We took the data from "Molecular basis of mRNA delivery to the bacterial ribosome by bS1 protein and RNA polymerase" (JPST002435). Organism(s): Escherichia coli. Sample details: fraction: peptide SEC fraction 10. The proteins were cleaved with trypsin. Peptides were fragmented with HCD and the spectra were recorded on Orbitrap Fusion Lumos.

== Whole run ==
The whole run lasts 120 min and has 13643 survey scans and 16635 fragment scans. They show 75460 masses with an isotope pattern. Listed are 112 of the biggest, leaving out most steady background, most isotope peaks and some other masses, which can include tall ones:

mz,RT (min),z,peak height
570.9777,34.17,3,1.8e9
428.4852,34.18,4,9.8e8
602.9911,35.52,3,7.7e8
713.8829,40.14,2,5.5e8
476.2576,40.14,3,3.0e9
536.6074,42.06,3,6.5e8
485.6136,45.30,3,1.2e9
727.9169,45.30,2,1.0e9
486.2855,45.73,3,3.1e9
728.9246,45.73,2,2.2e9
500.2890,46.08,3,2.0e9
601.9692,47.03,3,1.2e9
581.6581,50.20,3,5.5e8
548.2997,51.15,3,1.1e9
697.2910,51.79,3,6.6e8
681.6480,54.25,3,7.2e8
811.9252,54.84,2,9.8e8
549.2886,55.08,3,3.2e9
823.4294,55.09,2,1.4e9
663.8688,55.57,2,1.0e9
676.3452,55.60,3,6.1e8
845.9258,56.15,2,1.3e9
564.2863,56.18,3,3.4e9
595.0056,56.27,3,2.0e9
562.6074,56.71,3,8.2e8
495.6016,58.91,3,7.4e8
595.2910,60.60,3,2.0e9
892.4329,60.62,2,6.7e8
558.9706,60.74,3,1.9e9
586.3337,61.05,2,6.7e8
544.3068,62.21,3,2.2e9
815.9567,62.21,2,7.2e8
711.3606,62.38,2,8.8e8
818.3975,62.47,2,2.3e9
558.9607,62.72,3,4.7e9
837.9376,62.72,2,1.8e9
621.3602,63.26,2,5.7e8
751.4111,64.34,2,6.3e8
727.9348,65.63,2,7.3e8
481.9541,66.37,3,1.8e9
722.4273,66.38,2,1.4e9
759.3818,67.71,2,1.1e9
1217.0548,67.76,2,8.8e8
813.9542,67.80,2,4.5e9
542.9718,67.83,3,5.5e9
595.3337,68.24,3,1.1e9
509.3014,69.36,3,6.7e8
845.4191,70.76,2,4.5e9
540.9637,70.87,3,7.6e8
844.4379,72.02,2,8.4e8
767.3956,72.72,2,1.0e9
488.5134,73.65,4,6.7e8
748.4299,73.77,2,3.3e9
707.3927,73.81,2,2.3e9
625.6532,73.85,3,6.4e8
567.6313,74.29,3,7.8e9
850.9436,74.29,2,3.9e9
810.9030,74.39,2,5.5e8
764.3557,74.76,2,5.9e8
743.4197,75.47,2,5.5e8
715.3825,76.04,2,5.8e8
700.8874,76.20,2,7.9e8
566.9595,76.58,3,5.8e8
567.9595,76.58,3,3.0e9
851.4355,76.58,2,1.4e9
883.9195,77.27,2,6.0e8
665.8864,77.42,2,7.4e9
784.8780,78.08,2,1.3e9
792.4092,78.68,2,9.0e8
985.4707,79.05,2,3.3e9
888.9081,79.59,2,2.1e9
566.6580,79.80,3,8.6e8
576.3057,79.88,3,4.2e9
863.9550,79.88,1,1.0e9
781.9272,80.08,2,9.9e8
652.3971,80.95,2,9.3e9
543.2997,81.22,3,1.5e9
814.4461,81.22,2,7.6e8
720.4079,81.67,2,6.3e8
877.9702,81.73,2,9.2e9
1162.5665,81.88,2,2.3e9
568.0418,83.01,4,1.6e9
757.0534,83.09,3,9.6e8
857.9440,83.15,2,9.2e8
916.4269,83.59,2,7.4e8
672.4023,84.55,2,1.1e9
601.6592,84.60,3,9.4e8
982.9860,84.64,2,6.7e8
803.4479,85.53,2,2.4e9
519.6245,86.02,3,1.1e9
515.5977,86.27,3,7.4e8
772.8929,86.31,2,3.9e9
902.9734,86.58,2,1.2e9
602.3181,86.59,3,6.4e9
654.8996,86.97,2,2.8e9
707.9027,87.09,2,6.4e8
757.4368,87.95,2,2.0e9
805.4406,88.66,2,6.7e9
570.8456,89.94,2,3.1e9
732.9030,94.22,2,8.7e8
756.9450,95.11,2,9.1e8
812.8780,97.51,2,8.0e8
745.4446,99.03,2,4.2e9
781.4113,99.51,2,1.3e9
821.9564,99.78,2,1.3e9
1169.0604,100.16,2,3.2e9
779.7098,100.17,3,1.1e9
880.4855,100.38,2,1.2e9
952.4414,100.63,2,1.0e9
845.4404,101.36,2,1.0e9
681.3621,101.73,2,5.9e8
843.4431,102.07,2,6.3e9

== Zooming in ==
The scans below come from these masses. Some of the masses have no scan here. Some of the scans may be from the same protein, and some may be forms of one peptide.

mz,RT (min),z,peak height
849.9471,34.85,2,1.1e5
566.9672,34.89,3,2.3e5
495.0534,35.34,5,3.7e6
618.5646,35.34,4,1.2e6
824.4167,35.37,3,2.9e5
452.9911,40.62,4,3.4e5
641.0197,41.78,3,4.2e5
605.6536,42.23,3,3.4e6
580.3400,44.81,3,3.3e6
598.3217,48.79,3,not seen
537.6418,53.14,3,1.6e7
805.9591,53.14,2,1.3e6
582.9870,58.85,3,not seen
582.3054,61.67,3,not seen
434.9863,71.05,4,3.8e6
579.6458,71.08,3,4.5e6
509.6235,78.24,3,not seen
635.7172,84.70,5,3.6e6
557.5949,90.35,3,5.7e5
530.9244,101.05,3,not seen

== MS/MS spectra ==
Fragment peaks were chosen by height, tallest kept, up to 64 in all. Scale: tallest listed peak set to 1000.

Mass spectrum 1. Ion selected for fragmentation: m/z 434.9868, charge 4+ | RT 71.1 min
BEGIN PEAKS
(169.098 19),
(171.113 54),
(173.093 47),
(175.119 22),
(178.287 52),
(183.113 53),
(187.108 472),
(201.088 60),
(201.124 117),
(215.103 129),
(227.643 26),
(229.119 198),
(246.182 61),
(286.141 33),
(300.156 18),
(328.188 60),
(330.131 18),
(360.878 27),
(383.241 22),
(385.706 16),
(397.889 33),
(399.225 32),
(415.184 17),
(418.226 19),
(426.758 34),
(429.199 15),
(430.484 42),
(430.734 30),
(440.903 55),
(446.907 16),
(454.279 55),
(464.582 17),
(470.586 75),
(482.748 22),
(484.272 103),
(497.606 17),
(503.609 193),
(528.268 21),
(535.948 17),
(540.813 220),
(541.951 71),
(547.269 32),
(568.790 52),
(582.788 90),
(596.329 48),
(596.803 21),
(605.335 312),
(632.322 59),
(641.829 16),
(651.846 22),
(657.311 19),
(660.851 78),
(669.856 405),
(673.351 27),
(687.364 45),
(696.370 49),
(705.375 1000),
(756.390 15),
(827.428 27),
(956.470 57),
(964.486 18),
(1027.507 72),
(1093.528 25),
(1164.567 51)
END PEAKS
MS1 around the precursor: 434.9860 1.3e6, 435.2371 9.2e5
First choice: IDVAEELDRLEAHVK
Conf.: 99%
Competing matches: none
What each peak is: 171.113 = int(VA); 173.093 = int(AE-CO); 187.108 = int(DV-CO); 201.088 = int(AE); 201.124 = a2; 215.103 = int(DV); 227.643 = y4²⁺; 229.119 = b2; 246.182 = y2; 286.141 = int(DVA); 300.156 = int(VAE); 328.188 = b3; 330.131 = int(AEE); 360.878 = y9³⁺; 383.241 = y3; 399.225 = b4; 415.184 = int(DVAE); 426.758 = y7²⁺; 429.199 = int(VAEE); 430.484 = p-H2O⁴⁺; 430.734 = p-NH3⁴⁺; 446.907 = y11³⁺; 454.279 = y4; 470.586 = y12³⁺; 484.272 = y8²⁺; 503.609 = y13³⁺; 528.268 = b5; 540.813 = y9²⁺; 541.951 = y14³⁺; 596.329 = y10-H2O²⁺; 605.335 = y10²⁺; 657.311 = b6; 660.851 = y11-H2O²⁺; 669.856 = y11²⁺; 696.370 = y12-H2O²⁺; 705.375 = y12²⁺

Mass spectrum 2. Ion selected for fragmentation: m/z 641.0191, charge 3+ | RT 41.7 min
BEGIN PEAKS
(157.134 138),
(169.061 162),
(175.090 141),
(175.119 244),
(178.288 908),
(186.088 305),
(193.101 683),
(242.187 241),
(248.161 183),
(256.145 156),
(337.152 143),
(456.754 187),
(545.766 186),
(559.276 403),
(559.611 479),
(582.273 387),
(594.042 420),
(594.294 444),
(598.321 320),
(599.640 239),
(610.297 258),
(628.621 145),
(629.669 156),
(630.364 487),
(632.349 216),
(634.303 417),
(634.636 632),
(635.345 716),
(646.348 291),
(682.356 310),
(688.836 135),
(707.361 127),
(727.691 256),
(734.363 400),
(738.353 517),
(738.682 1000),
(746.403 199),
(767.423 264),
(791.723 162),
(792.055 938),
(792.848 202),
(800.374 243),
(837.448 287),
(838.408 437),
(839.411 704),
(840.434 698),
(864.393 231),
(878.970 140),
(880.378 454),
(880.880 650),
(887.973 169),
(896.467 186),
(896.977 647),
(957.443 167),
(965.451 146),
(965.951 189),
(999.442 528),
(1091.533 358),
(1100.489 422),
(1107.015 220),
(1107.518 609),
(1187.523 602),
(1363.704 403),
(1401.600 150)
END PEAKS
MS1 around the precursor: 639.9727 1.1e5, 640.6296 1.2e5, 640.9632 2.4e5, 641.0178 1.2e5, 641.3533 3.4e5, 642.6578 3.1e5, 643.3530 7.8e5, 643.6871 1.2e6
First choice: KLGMKPGEAIEHPWVTK
Conf.: 99%
Competing matches: none
What each peak is: 242.187 = b2; 248.161 = y2; 456.754 = b9²⁺; 598.321 = y16³⁺; 630.364 = y5; 635.345 = p-NH3³⁺; 646.348 = b12²⁺; 682.356 = y12²⁺; 746.403 = y13²⁺; 767.423 = y6; 837.448 = b15²⁺; 840.434 = y15²⁺; 878.970 = b16-H2O²⁺; 887.973 = b16²⁺; 896.467 = y7; 896.977 = y16²⁺; 1363.704 = y12

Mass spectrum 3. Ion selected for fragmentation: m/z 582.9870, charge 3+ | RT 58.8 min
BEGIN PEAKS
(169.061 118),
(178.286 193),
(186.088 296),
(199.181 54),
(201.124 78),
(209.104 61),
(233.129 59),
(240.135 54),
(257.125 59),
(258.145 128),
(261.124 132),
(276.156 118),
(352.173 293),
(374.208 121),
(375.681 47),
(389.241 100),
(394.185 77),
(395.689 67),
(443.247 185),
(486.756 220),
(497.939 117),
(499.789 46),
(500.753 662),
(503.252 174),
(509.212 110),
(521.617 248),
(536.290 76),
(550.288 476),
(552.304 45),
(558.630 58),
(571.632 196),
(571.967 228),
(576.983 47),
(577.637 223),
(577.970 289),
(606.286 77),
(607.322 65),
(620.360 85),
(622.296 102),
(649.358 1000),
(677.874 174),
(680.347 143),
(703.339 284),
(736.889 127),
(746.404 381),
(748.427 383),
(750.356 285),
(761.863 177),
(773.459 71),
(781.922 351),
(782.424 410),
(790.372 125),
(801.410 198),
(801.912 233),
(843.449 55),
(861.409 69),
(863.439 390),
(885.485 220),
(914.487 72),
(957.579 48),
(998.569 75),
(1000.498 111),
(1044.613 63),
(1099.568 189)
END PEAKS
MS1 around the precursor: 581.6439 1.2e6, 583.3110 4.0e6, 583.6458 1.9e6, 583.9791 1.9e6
First choice: TKPVLSFLASPGGTSER
Conf.: 90%
Competing matches: none
What each peak is: 352.173 = y7²⁺; 395.689 = y8²⁺; 576.983 = p-H2O³⁺; 606.286 = y6; 703.339 = y7; 773.459 = b7; 790.372 = y8; 861.409 = y9; 957.579 = b9; 1044.613 = b10

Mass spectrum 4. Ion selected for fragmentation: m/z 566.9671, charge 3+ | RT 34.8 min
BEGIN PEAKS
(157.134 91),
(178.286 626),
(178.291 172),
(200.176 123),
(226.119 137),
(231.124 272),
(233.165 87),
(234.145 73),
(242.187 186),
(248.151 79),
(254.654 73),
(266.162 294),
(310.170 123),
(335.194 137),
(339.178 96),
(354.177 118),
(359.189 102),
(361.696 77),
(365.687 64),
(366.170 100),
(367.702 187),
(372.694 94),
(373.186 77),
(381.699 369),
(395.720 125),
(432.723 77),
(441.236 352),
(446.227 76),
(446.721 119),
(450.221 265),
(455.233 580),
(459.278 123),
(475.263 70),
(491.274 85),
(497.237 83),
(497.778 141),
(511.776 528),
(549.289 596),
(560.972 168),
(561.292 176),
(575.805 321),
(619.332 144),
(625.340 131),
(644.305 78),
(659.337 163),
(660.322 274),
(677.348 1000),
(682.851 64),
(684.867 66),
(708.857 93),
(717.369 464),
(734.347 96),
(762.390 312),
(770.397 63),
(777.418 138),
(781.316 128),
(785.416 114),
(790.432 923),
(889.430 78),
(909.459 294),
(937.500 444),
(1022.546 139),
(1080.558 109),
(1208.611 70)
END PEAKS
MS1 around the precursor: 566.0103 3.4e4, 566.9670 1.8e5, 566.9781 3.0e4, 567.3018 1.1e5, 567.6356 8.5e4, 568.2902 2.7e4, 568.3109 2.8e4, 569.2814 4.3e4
First choice: KHPQQE(me)FLQVDTSK
Conf.: 90%
Competing matches: none
What each peak is: 226.119 = int(PQ); 234.145 = y2; 248.151 = b2-H2O; 266.162 = b2; 310.170 = b5²⁺; 335.194 = y3; 339.178 = y6²⁺; 354.177 = int(PQQ); 372.694 = b6-H2O²⁺; 373.186 = b6-NH3²⁺; 381.699 = b6²⁺; 395.720 = y7²⁺; 446.227 = b7-H2O²⁺; 446.721 = b7-NH3²⁺; 450.221 = y4; 455.233 = b7²⁺; 491.274 = b4; 497.237 = int(PQQE(me)); 511.776 = b8²⁺; 549.289 = y5; 561.292 = p-NH3³⁺; 575.805 = b9²⁺; 619.332 = b5; 625.340 = b10²⁺; 644.305 = int(PQQE(me)F); 659.337 = y6-H2O; 660.322 = y6-NH3; 677.348 = y6; 682.851 = b11²⁺; 708.857 = y12-NH3²⁺; 717.369 = y12²⁺; 762.390 = b6; 790.432 = y7; 909.459 = b7; 937.500 = y8; 1022.546 = b8; 1080.558 = y9; 1208.611 = y10

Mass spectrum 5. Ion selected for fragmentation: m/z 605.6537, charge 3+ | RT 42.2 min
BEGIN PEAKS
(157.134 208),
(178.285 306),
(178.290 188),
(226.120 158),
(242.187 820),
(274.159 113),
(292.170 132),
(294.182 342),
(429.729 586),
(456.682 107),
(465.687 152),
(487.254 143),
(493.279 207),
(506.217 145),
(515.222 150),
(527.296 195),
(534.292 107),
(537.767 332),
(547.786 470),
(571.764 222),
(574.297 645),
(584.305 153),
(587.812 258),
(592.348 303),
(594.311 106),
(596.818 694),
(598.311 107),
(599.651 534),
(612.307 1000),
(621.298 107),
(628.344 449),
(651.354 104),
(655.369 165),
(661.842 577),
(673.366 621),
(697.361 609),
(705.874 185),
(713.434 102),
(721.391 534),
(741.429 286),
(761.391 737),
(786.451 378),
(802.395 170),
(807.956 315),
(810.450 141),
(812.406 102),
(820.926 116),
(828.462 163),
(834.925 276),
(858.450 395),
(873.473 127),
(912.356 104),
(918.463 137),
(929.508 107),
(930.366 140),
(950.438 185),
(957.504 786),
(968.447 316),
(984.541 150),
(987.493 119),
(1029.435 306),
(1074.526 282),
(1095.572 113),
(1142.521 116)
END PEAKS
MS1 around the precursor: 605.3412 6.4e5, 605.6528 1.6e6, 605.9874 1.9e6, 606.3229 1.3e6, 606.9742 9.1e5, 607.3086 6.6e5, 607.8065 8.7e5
First choice: RLAGETLSEHEVAQFK
Conf.: 99%
Competing matches: none
What each peak is: 294.182 = y2; 429.729 = y7²⁺; 493.279 = y4; 527.296 = b5; 537.767 = y9²⁺; 547.786 = b10²⁺; 592.348 = y5; 594.311 = y10²⁺; 599.651 = p-H2O³⁺; 612.307 = b11²⁺; 628.344 = b6; 661.842 = b12²⁺; 697.361 = b13²⁺; 713.434 = a7; 721.391 = y6; 741.429 = b7; 761.391 = b14²⁺; 810.450 = b8-H2O; 820.926 = y15-H2O²⁺; 828.462 = b8; 834.925 = b15²⁺; 858.450 = y7; 929.508 = a9; 957.504 = b9; 987.493 = y8; 1074.526 = y9

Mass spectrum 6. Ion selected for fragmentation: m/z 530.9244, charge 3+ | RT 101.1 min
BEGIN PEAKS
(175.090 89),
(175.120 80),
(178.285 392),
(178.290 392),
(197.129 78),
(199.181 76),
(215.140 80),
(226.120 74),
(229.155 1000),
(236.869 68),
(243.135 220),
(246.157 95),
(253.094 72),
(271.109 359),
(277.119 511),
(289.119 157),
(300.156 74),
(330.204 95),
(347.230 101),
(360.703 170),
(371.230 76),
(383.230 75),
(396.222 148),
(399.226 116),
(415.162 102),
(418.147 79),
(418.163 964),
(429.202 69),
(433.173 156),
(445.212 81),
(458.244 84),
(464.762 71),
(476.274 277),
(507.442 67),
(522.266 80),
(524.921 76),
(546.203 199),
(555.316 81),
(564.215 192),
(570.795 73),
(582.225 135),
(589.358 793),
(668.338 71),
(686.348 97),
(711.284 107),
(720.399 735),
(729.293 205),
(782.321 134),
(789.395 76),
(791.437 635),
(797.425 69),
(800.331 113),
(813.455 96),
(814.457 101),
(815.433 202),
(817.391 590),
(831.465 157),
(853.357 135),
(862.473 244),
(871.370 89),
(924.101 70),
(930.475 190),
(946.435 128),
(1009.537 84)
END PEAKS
First choice: ESFSMFAAMLESLK
Conf.: 99%
Competing matches: none
What each peak is: 330.204 = y3-NH3; 347.230 = y3; 360.703 = y6²⁺; 396.222 = y7²⁺; 433.173 = b4-H2O; 445.212 = int(AMLE); 476.274 = y4; 524.921 = p-H2O³⁺; 564.215 = b5-H2O; 570.795 = y10²⁺; 582.225 = b5; 589.358 = y5; 711.284 = b6-H2O; 720.399 = y6; 729.293 = b6; 782.321 = b7-H2O; 791.437 = y7; 800.331 = b7; 853.357 = b8-H2O; 862.473 = y8; 871.370 = b8; 1009.537 = y9

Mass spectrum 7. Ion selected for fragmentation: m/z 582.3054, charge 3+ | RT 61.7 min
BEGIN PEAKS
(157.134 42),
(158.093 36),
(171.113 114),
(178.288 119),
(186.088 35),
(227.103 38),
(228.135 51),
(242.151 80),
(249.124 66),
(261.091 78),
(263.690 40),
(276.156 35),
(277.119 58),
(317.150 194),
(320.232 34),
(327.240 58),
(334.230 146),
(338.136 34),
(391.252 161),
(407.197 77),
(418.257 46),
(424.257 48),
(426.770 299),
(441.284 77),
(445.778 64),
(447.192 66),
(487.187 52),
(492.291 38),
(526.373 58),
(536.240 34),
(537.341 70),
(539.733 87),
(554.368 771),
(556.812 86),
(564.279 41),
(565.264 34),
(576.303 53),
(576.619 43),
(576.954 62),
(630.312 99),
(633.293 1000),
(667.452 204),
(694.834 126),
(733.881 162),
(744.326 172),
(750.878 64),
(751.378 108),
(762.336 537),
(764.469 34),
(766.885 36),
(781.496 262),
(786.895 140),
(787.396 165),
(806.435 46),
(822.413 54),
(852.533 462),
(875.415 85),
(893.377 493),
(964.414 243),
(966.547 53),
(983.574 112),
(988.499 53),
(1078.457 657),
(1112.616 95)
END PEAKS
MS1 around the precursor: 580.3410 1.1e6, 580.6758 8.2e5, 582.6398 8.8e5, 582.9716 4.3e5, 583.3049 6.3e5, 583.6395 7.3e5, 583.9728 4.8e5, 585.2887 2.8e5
First choice: KVVNIINAMEPEMEK
Conf.: 99%
Competing matches: none
What each peak is: 158.093 = int(NA-CO); 186.088 = int(NA); 227.103 = int(EP); 228.135 = int(NI); 261.091 = int(ME); 276.156 = y2; 317.150 = y5²⁺; 327.240 = b3; 334.230 = b6²⁺; 391.252 = b7²⁺; 407.197 = y3; 418.257 = b8-NH3²⁺; 424.257 = b4-NH3; 426.770 = b8²⁺; 441.284 = b4; 447.192 = y7²⁺; 487.187 = int(MEPE); 492.291 = b9²⁺; 526.373 = a5; 536.240 = y4; 537.341 = b5-NH3; 539.733 = y9²⁺; 554.368 = b5; 556.812 = b10²⁺; 576.303 = p-H2O³⁺; 633.293 = y5; 667.452 = b6; 744.326 = y6-H2O; 762.336 = y6; 764.469 = b7-NH3; 781.496 = b7; 852.533 = b8; 893.377 = y7; 964.414 = y8; 966.547 = b9-NH3; 983.574 = b9; 1078.457 = y9; 1112.616 = b10

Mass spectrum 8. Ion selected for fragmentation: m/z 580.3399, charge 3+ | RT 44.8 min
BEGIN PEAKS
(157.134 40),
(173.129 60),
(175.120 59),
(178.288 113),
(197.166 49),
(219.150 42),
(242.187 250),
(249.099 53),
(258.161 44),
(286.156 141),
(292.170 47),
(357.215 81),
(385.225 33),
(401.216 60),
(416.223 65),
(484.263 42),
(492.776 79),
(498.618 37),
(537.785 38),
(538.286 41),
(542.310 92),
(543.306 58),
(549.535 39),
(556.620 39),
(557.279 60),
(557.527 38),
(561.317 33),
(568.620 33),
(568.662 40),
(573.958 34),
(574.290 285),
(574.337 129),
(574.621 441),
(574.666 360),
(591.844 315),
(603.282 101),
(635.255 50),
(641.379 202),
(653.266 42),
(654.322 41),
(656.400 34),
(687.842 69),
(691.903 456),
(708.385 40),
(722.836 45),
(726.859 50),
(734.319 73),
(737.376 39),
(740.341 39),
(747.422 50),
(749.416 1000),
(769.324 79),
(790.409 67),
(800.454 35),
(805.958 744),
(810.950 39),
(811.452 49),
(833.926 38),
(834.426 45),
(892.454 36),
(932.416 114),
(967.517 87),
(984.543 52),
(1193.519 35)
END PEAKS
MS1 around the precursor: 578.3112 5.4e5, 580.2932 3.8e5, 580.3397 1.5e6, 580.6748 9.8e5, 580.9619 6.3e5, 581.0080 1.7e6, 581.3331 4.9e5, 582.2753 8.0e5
First choice: KLDTVVVPTNRPMIR
Conf.: 99%
Competing matches: none
What each peak is: 175.120 = y1; 242.187 = b2; 357.215 = b3; 484.263 = y8-NH3²⁺; 492.776 = y8²⁺; 542.310 = y9²⁺; 574.337 = p-H2O³⁺; 574.666 = p-NH3³⁺; 591.844 = y10²⁺; 641.379 = y11²⁺; 656.400 = b6; 691.903 = y12²⁺; 749.416 = y13²⁺; 805.958 = y14²⁺; 967.517 = y8-NH3; 984.543 = y8

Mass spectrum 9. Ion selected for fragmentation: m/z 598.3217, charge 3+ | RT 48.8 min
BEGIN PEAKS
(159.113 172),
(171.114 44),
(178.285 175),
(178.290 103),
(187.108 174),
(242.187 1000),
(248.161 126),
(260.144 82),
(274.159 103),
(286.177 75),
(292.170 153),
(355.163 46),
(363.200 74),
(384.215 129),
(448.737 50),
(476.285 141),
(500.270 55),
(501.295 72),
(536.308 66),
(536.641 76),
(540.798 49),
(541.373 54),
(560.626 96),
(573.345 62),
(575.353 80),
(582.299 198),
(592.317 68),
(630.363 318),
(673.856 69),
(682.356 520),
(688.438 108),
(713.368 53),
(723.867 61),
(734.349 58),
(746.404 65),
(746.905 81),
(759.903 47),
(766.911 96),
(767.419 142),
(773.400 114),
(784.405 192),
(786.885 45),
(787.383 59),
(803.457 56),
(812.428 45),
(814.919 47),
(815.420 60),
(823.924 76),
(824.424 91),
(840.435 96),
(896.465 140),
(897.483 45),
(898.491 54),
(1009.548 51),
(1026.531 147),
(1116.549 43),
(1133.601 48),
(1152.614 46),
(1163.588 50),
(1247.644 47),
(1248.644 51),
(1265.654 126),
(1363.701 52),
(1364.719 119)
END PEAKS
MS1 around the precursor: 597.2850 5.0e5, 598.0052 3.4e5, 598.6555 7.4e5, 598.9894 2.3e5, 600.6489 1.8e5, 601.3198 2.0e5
Compared with scan 2, the neutral mass is about 128.09 Da lighter. Shared peaks include scan 2's y2, y5, y6, y7, y12, y12²⁺, y13²⁺ and y15²⁺. Shifted by that mass, divided by the ion's charge: scan 2's b12²⁺ to 582.299 (b11²⁺ here), b15²⁺ to 773.400 (b14²⁺ here), b16²⁺ to 823.924 (b15²⁺ here).
First choice: LGMKPGEAIEHPWVTK
Conf.: 99%
Competing matches: none
What each peak is: 171.114 = b2; 248.161 = y2; 260.144 = int(MK); 274.159 = a3; 355.163 = int(PGEA); 384.215 = y6²⁺; 448.737 = y7²⁺; 540.798 = y9²⁺; 560.626 = y15³⁺; 582.299 = b11²⁺; 592.317 = p-H2O³⁺; 630.363 = y5; 682.356 = y12²⁺; 713.368 = b7; 723.867 = b13²⁺; 746.404 = y13²⁺; 746.905 = y13²⁺+i; 767.419 = y6; 773.400 = b14²⁺; 784.405 = b8; 814.919 = b15-H2O²⁺; 815.420 = b15-H2O²⁺+i; 823.924 = b15²⁺; 824.424 = b15²⁺+i; 840.435 = y15²⁺; 896.465 = y7; 897.483 = b9; 1009.548 = y8; 1026.531 = b10; 1163.588 = b11; 1248.644 = y11-H2O; 1363.701 = y12

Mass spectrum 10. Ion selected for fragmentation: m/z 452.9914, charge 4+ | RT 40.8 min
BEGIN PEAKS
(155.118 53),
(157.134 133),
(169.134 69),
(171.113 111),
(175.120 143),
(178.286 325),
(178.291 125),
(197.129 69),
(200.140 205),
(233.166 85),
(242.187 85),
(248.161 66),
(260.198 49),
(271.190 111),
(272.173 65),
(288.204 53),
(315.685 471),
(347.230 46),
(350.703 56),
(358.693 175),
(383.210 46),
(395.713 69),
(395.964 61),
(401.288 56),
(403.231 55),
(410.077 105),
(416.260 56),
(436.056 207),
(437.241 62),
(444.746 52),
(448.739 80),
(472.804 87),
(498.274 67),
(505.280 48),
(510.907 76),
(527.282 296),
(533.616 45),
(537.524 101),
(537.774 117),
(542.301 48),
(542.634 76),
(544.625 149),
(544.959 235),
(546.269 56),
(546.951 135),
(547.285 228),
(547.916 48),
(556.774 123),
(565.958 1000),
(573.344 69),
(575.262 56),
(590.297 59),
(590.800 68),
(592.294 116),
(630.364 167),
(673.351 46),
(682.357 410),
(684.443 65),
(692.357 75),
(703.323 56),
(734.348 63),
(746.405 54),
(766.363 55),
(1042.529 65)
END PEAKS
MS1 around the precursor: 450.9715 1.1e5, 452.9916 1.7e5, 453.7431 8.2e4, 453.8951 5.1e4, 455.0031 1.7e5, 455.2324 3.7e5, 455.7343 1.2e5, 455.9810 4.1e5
Against scan 9, this peptide measures about 15.99 Da heavier. Shared peaks include that scan's b2, y2, y5, y7²⁺, y12²⁺ and y13²⁺. Moved by the same mass, divided by the ion's charge: that scan's b10 to 1042.529, b11²⁺ to 590.297, y15³⁺ to 565.958.
First choice: LGM(ox)KPGEAIEHPWVTK
Conf.: 99%
Competing matches: none
What each peak is: 171.113 = b2; 248.161 = y2; 315.685 = y5²⁺; 347.230 = y3; 383.210 = int(PWV); 448.739 = y7²⁺; 505.280 = y8²⁺; 546.951 = y14³⁺; 547.285 = y14³⁺+i; 565.958 = y15³⁺; 590.297 = b11²⁺; 590.800 = b11²⁺+i; 630.364 = y5; 673.351 = y12-H2O²⁺; 682.357 = y12²⁺; 746.405 = y13²⁺; 1042.529 = b10

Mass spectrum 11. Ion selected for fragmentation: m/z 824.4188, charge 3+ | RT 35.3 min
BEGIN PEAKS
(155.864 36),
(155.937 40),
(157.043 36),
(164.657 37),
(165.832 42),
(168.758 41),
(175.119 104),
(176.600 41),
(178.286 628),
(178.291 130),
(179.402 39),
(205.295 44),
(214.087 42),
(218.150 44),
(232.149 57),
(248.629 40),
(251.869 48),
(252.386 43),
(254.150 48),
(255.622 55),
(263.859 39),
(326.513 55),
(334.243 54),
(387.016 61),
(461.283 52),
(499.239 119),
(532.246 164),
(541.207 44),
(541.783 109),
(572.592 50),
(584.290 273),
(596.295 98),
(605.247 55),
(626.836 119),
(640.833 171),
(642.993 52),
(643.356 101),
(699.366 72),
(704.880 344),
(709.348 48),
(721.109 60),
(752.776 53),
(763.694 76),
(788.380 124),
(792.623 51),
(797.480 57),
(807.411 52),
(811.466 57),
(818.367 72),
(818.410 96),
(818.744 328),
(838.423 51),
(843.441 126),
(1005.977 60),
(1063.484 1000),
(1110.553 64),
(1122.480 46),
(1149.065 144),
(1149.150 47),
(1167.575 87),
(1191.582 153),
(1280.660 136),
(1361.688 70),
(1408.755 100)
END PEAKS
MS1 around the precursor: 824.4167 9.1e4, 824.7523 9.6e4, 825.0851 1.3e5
First choice: IRFPEHC(cam)GIGIKPC(cam)SEEGTKR
Conf.: 90%
Competing matches: none
What each peak is: 175.119 = y1; 461.283 = y4; 499.239 = b8²⁺; 532.246 = y9²⁺; 584.290 = b10²⁺; 596.295 = y10²⁺; 640.833 = b11²⁺; 643.356 = b5; 704.880 = b12²⁺; 818.410 = p-H2O³⁺; 818.744 = p-NH3³⁺; 1005.977 = b17²⁺; 1063.484 = y9; 1110.553 = b9; 1149.065 = b20²⁺; 1167.575 = b10; 1191.582 = y10; 1280.660 = b11; 1361.688 = y12; 1408.755 = b12

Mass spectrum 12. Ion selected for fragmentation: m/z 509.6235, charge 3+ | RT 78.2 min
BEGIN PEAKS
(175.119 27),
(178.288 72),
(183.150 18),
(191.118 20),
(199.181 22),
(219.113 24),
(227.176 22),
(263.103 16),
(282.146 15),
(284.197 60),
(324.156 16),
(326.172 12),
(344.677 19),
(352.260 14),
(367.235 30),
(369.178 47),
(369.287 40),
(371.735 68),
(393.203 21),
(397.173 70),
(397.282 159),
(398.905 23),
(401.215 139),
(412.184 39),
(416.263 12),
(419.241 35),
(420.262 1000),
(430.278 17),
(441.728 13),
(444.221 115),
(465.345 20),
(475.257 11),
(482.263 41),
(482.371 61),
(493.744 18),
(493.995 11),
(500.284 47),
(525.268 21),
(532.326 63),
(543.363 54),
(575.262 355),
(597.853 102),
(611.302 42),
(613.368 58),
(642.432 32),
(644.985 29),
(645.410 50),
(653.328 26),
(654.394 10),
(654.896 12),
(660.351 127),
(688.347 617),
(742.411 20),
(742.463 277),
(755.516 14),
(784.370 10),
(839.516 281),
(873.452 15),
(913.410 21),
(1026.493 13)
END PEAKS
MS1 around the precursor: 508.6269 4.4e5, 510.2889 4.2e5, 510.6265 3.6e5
First choice: RTADMIPPLLFPR
Conf.: 99%
Competing matches: none
What each peak is: 175.119 = y1; 199.181 = int(LL-CO); 227.176 = int(LL); 344.677 = b6²⁺; 371.735 = y6²⁺; 393.203 = b7²⁺; 419.241 = y3; 420.262 = y7²⁺; 441.728 = b8²⁺; 444.221 = b4; 532.326 = y4; 575.262 = b5; 645.410 = y5; 660.351 = a6; 688.347 = b6; 742.463 = y6; 839.516 = y7

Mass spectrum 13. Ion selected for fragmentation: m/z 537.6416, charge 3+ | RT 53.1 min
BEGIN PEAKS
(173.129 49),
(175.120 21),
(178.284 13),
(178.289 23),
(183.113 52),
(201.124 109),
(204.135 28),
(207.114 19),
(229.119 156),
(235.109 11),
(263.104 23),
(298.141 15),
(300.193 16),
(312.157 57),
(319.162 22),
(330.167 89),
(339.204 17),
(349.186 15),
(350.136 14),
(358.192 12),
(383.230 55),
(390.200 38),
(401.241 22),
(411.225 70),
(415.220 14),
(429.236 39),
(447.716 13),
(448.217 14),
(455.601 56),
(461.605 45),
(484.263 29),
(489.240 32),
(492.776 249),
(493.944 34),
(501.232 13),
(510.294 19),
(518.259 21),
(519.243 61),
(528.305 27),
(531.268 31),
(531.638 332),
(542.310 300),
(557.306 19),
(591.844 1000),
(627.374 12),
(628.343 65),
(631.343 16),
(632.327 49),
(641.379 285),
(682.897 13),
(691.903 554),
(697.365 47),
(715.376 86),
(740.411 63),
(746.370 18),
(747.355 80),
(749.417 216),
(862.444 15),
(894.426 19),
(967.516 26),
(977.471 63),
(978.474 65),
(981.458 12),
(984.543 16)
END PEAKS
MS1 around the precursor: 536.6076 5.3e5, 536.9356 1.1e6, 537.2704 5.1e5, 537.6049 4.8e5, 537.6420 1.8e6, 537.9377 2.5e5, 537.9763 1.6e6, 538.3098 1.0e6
Relative to scan 8, the neutral mass is about 128.09 Da lighter. Shared peaks include that scan's y1, y8, y8²⁺, y9²⁺, y10²⁺, y11²⁺, y12²⁺ and y13²⁺. Shifted by that mass: that scan's b3 to 229.119 (b2 here), b6 to 528.305 (b5 here).
First choice: LDTVVVPTNRPMIR
Conf.: 99%
Competing matches: none
What each peak is: 175.120 = y1; 201.124 = a2; 229.119 = b2; 300.193 = int(TVV); 312.157 = b3-H2O; 330.167 = b3; 401.241 = a4; 411.225 = b4-H2O; 415.220 = int(DTVV); 429.236 = b4; 461.605 = y12³⁺; 484.263 = y8-NH3²⁺; 492.776 = y8²⁺; 510.294 = b5-H2O; 528.305 = b5; 531.638 = p-H2O³⁺; 542.310 = y9²⁺; 591.844 = y10²⁺; 627.374 = b6; 641.379 = y11²⁺; 682.897 = y12-H2O²⁺; 691.903 = y12²⁺; 740.411 = y13-H2O²⁺; 749.417 = y13²⁺; 967.516 = y8-NH3; 984.543 = y8
Probably co-isolated: LRGETASFDIEANGK (3+, m/z 536.61): 204.135 = y2; 518.259 = y5; 557.306 = b5; 628.343 = b6; 631.343 = y6; 715.376 = b7; 746.370 = y7; 862.444 = b8; 977.471 = b9

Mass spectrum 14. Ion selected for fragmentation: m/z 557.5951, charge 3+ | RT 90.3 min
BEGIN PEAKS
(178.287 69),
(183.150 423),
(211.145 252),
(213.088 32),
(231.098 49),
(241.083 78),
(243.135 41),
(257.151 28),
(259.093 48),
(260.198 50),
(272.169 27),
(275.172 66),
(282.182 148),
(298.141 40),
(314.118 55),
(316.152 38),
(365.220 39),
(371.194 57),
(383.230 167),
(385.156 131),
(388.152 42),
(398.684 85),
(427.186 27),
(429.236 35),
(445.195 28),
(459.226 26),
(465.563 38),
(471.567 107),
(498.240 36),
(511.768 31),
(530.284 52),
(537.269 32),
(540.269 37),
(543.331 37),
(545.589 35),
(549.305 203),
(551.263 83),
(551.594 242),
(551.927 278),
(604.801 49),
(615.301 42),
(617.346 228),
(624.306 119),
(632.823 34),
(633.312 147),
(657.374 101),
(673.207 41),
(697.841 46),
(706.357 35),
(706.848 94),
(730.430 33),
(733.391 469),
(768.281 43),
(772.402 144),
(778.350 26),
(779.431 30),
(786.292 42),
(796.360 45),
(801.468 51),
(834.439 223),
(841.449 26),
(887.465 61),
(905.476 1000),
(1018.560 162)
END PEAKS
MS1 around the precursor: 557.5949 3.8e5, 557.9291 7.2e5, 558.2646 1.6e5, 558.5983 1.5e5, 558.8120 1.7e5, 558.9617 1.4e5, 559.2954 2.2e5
First choice: EEFGGELIDGGPWLK with an aluminium ion in place of three protons (+23.958 Da); the site is not settled
Conf.: 90%
Competing matches: none
What each peak is: 231.098 = a2; 241.083 = b2-H2O; 259.093 = b2; 260.198 = y2; 272.169 = y4²⁺; 388.152 = b3-H2O; 471.567 = y13³⁺; 543.331 = y4; 551.594 = p-H2O³⁺; 551.927 = p-H2O³⁺+i; 604.801 = y11²⁺; 624.306 = y12-H2O²⁺; 633.312 = y12²⁺; 657.374 = y6; 673.207 = b6; 697.841 = y13-H2O²⁺; 706.848 = y13²⁺; 768.281 = b7-H2O; 772.402 = y7; 786.292 = b7

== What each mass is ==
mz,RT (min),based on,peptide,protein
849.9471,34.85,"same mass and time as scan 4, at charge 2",KHPQQE(me)FLQVDTSK,clpX
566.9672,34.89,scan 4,KHPQQE(me)FLQVDTSK,clpX
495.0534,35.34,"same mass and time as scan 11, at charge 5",IRFPEHC(cam)GIGIKPC(cam)SEEGTKR,icd
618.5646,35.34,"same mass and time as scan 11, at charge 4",IRFPEHC(cam)GIGIKPC(cam)SEEGTKR,icd
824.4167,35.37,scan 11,IRFPEHC(cam)GIGIKPC(cam)SEEGTKR,icd
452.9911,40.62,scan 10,LGM(ox)KPGEAIEHPWVTK,secA
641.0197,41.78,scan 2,KLGMKPGEAIEHPWVTK,secA
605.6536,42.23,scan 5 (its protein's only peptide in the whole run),RLAGETLSEHEVAQFK,uxaC (rests on one peptide)
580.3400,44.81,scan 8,KLDTVVVPTNRPMIR,secA
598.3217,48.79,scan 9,LGMKPGEAIEHPWVTK,secA
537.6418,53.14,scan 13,LDTVVVPTNRPMIR,secA
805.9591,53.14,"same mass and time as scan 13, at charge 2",LDTVVVPTNRPMIR,secA
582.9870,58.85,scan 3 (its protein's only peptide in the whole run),TKPVLSFLASPGGTSER,nudF (rests on one peptide)
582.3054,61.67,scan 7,KVVNIINAMEPEMEK,secA
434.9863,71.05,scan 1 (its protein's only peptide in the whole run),IDVAEELDRLEAHVK,yicC (rests on one peptide)
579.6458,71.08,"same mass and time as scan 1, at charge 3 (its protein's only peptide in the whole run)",IDVAEELDRLEAHVK,yicC (rests on one peptide)
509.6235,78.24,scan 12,RTADMIPPLLFPR,fdhE
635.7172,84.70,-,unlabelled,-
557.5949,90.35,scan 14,"EEFGGELIDGGPWLK, carrying an aluminium ion in place of three protons (+23.958 Da) at an undetermined site",icd
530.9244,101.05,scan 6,ESFSMFAAMLESLK,secA

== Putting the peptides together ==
- Scans 2, 6, 7, 8, 9, 10 and 13: 6 peptides of Protein translocase subunit SecA (secA, P10408). These scans cover residues 23-37, 406-420, 609-625 and 806-819 of its 901 residues.
- Scans 11 and 14: 2 peptides of Isocitrate dehydrogenase [NADP] (icd, P08200). These scans cover residues 188-208 and 251-265 of its 416 residues.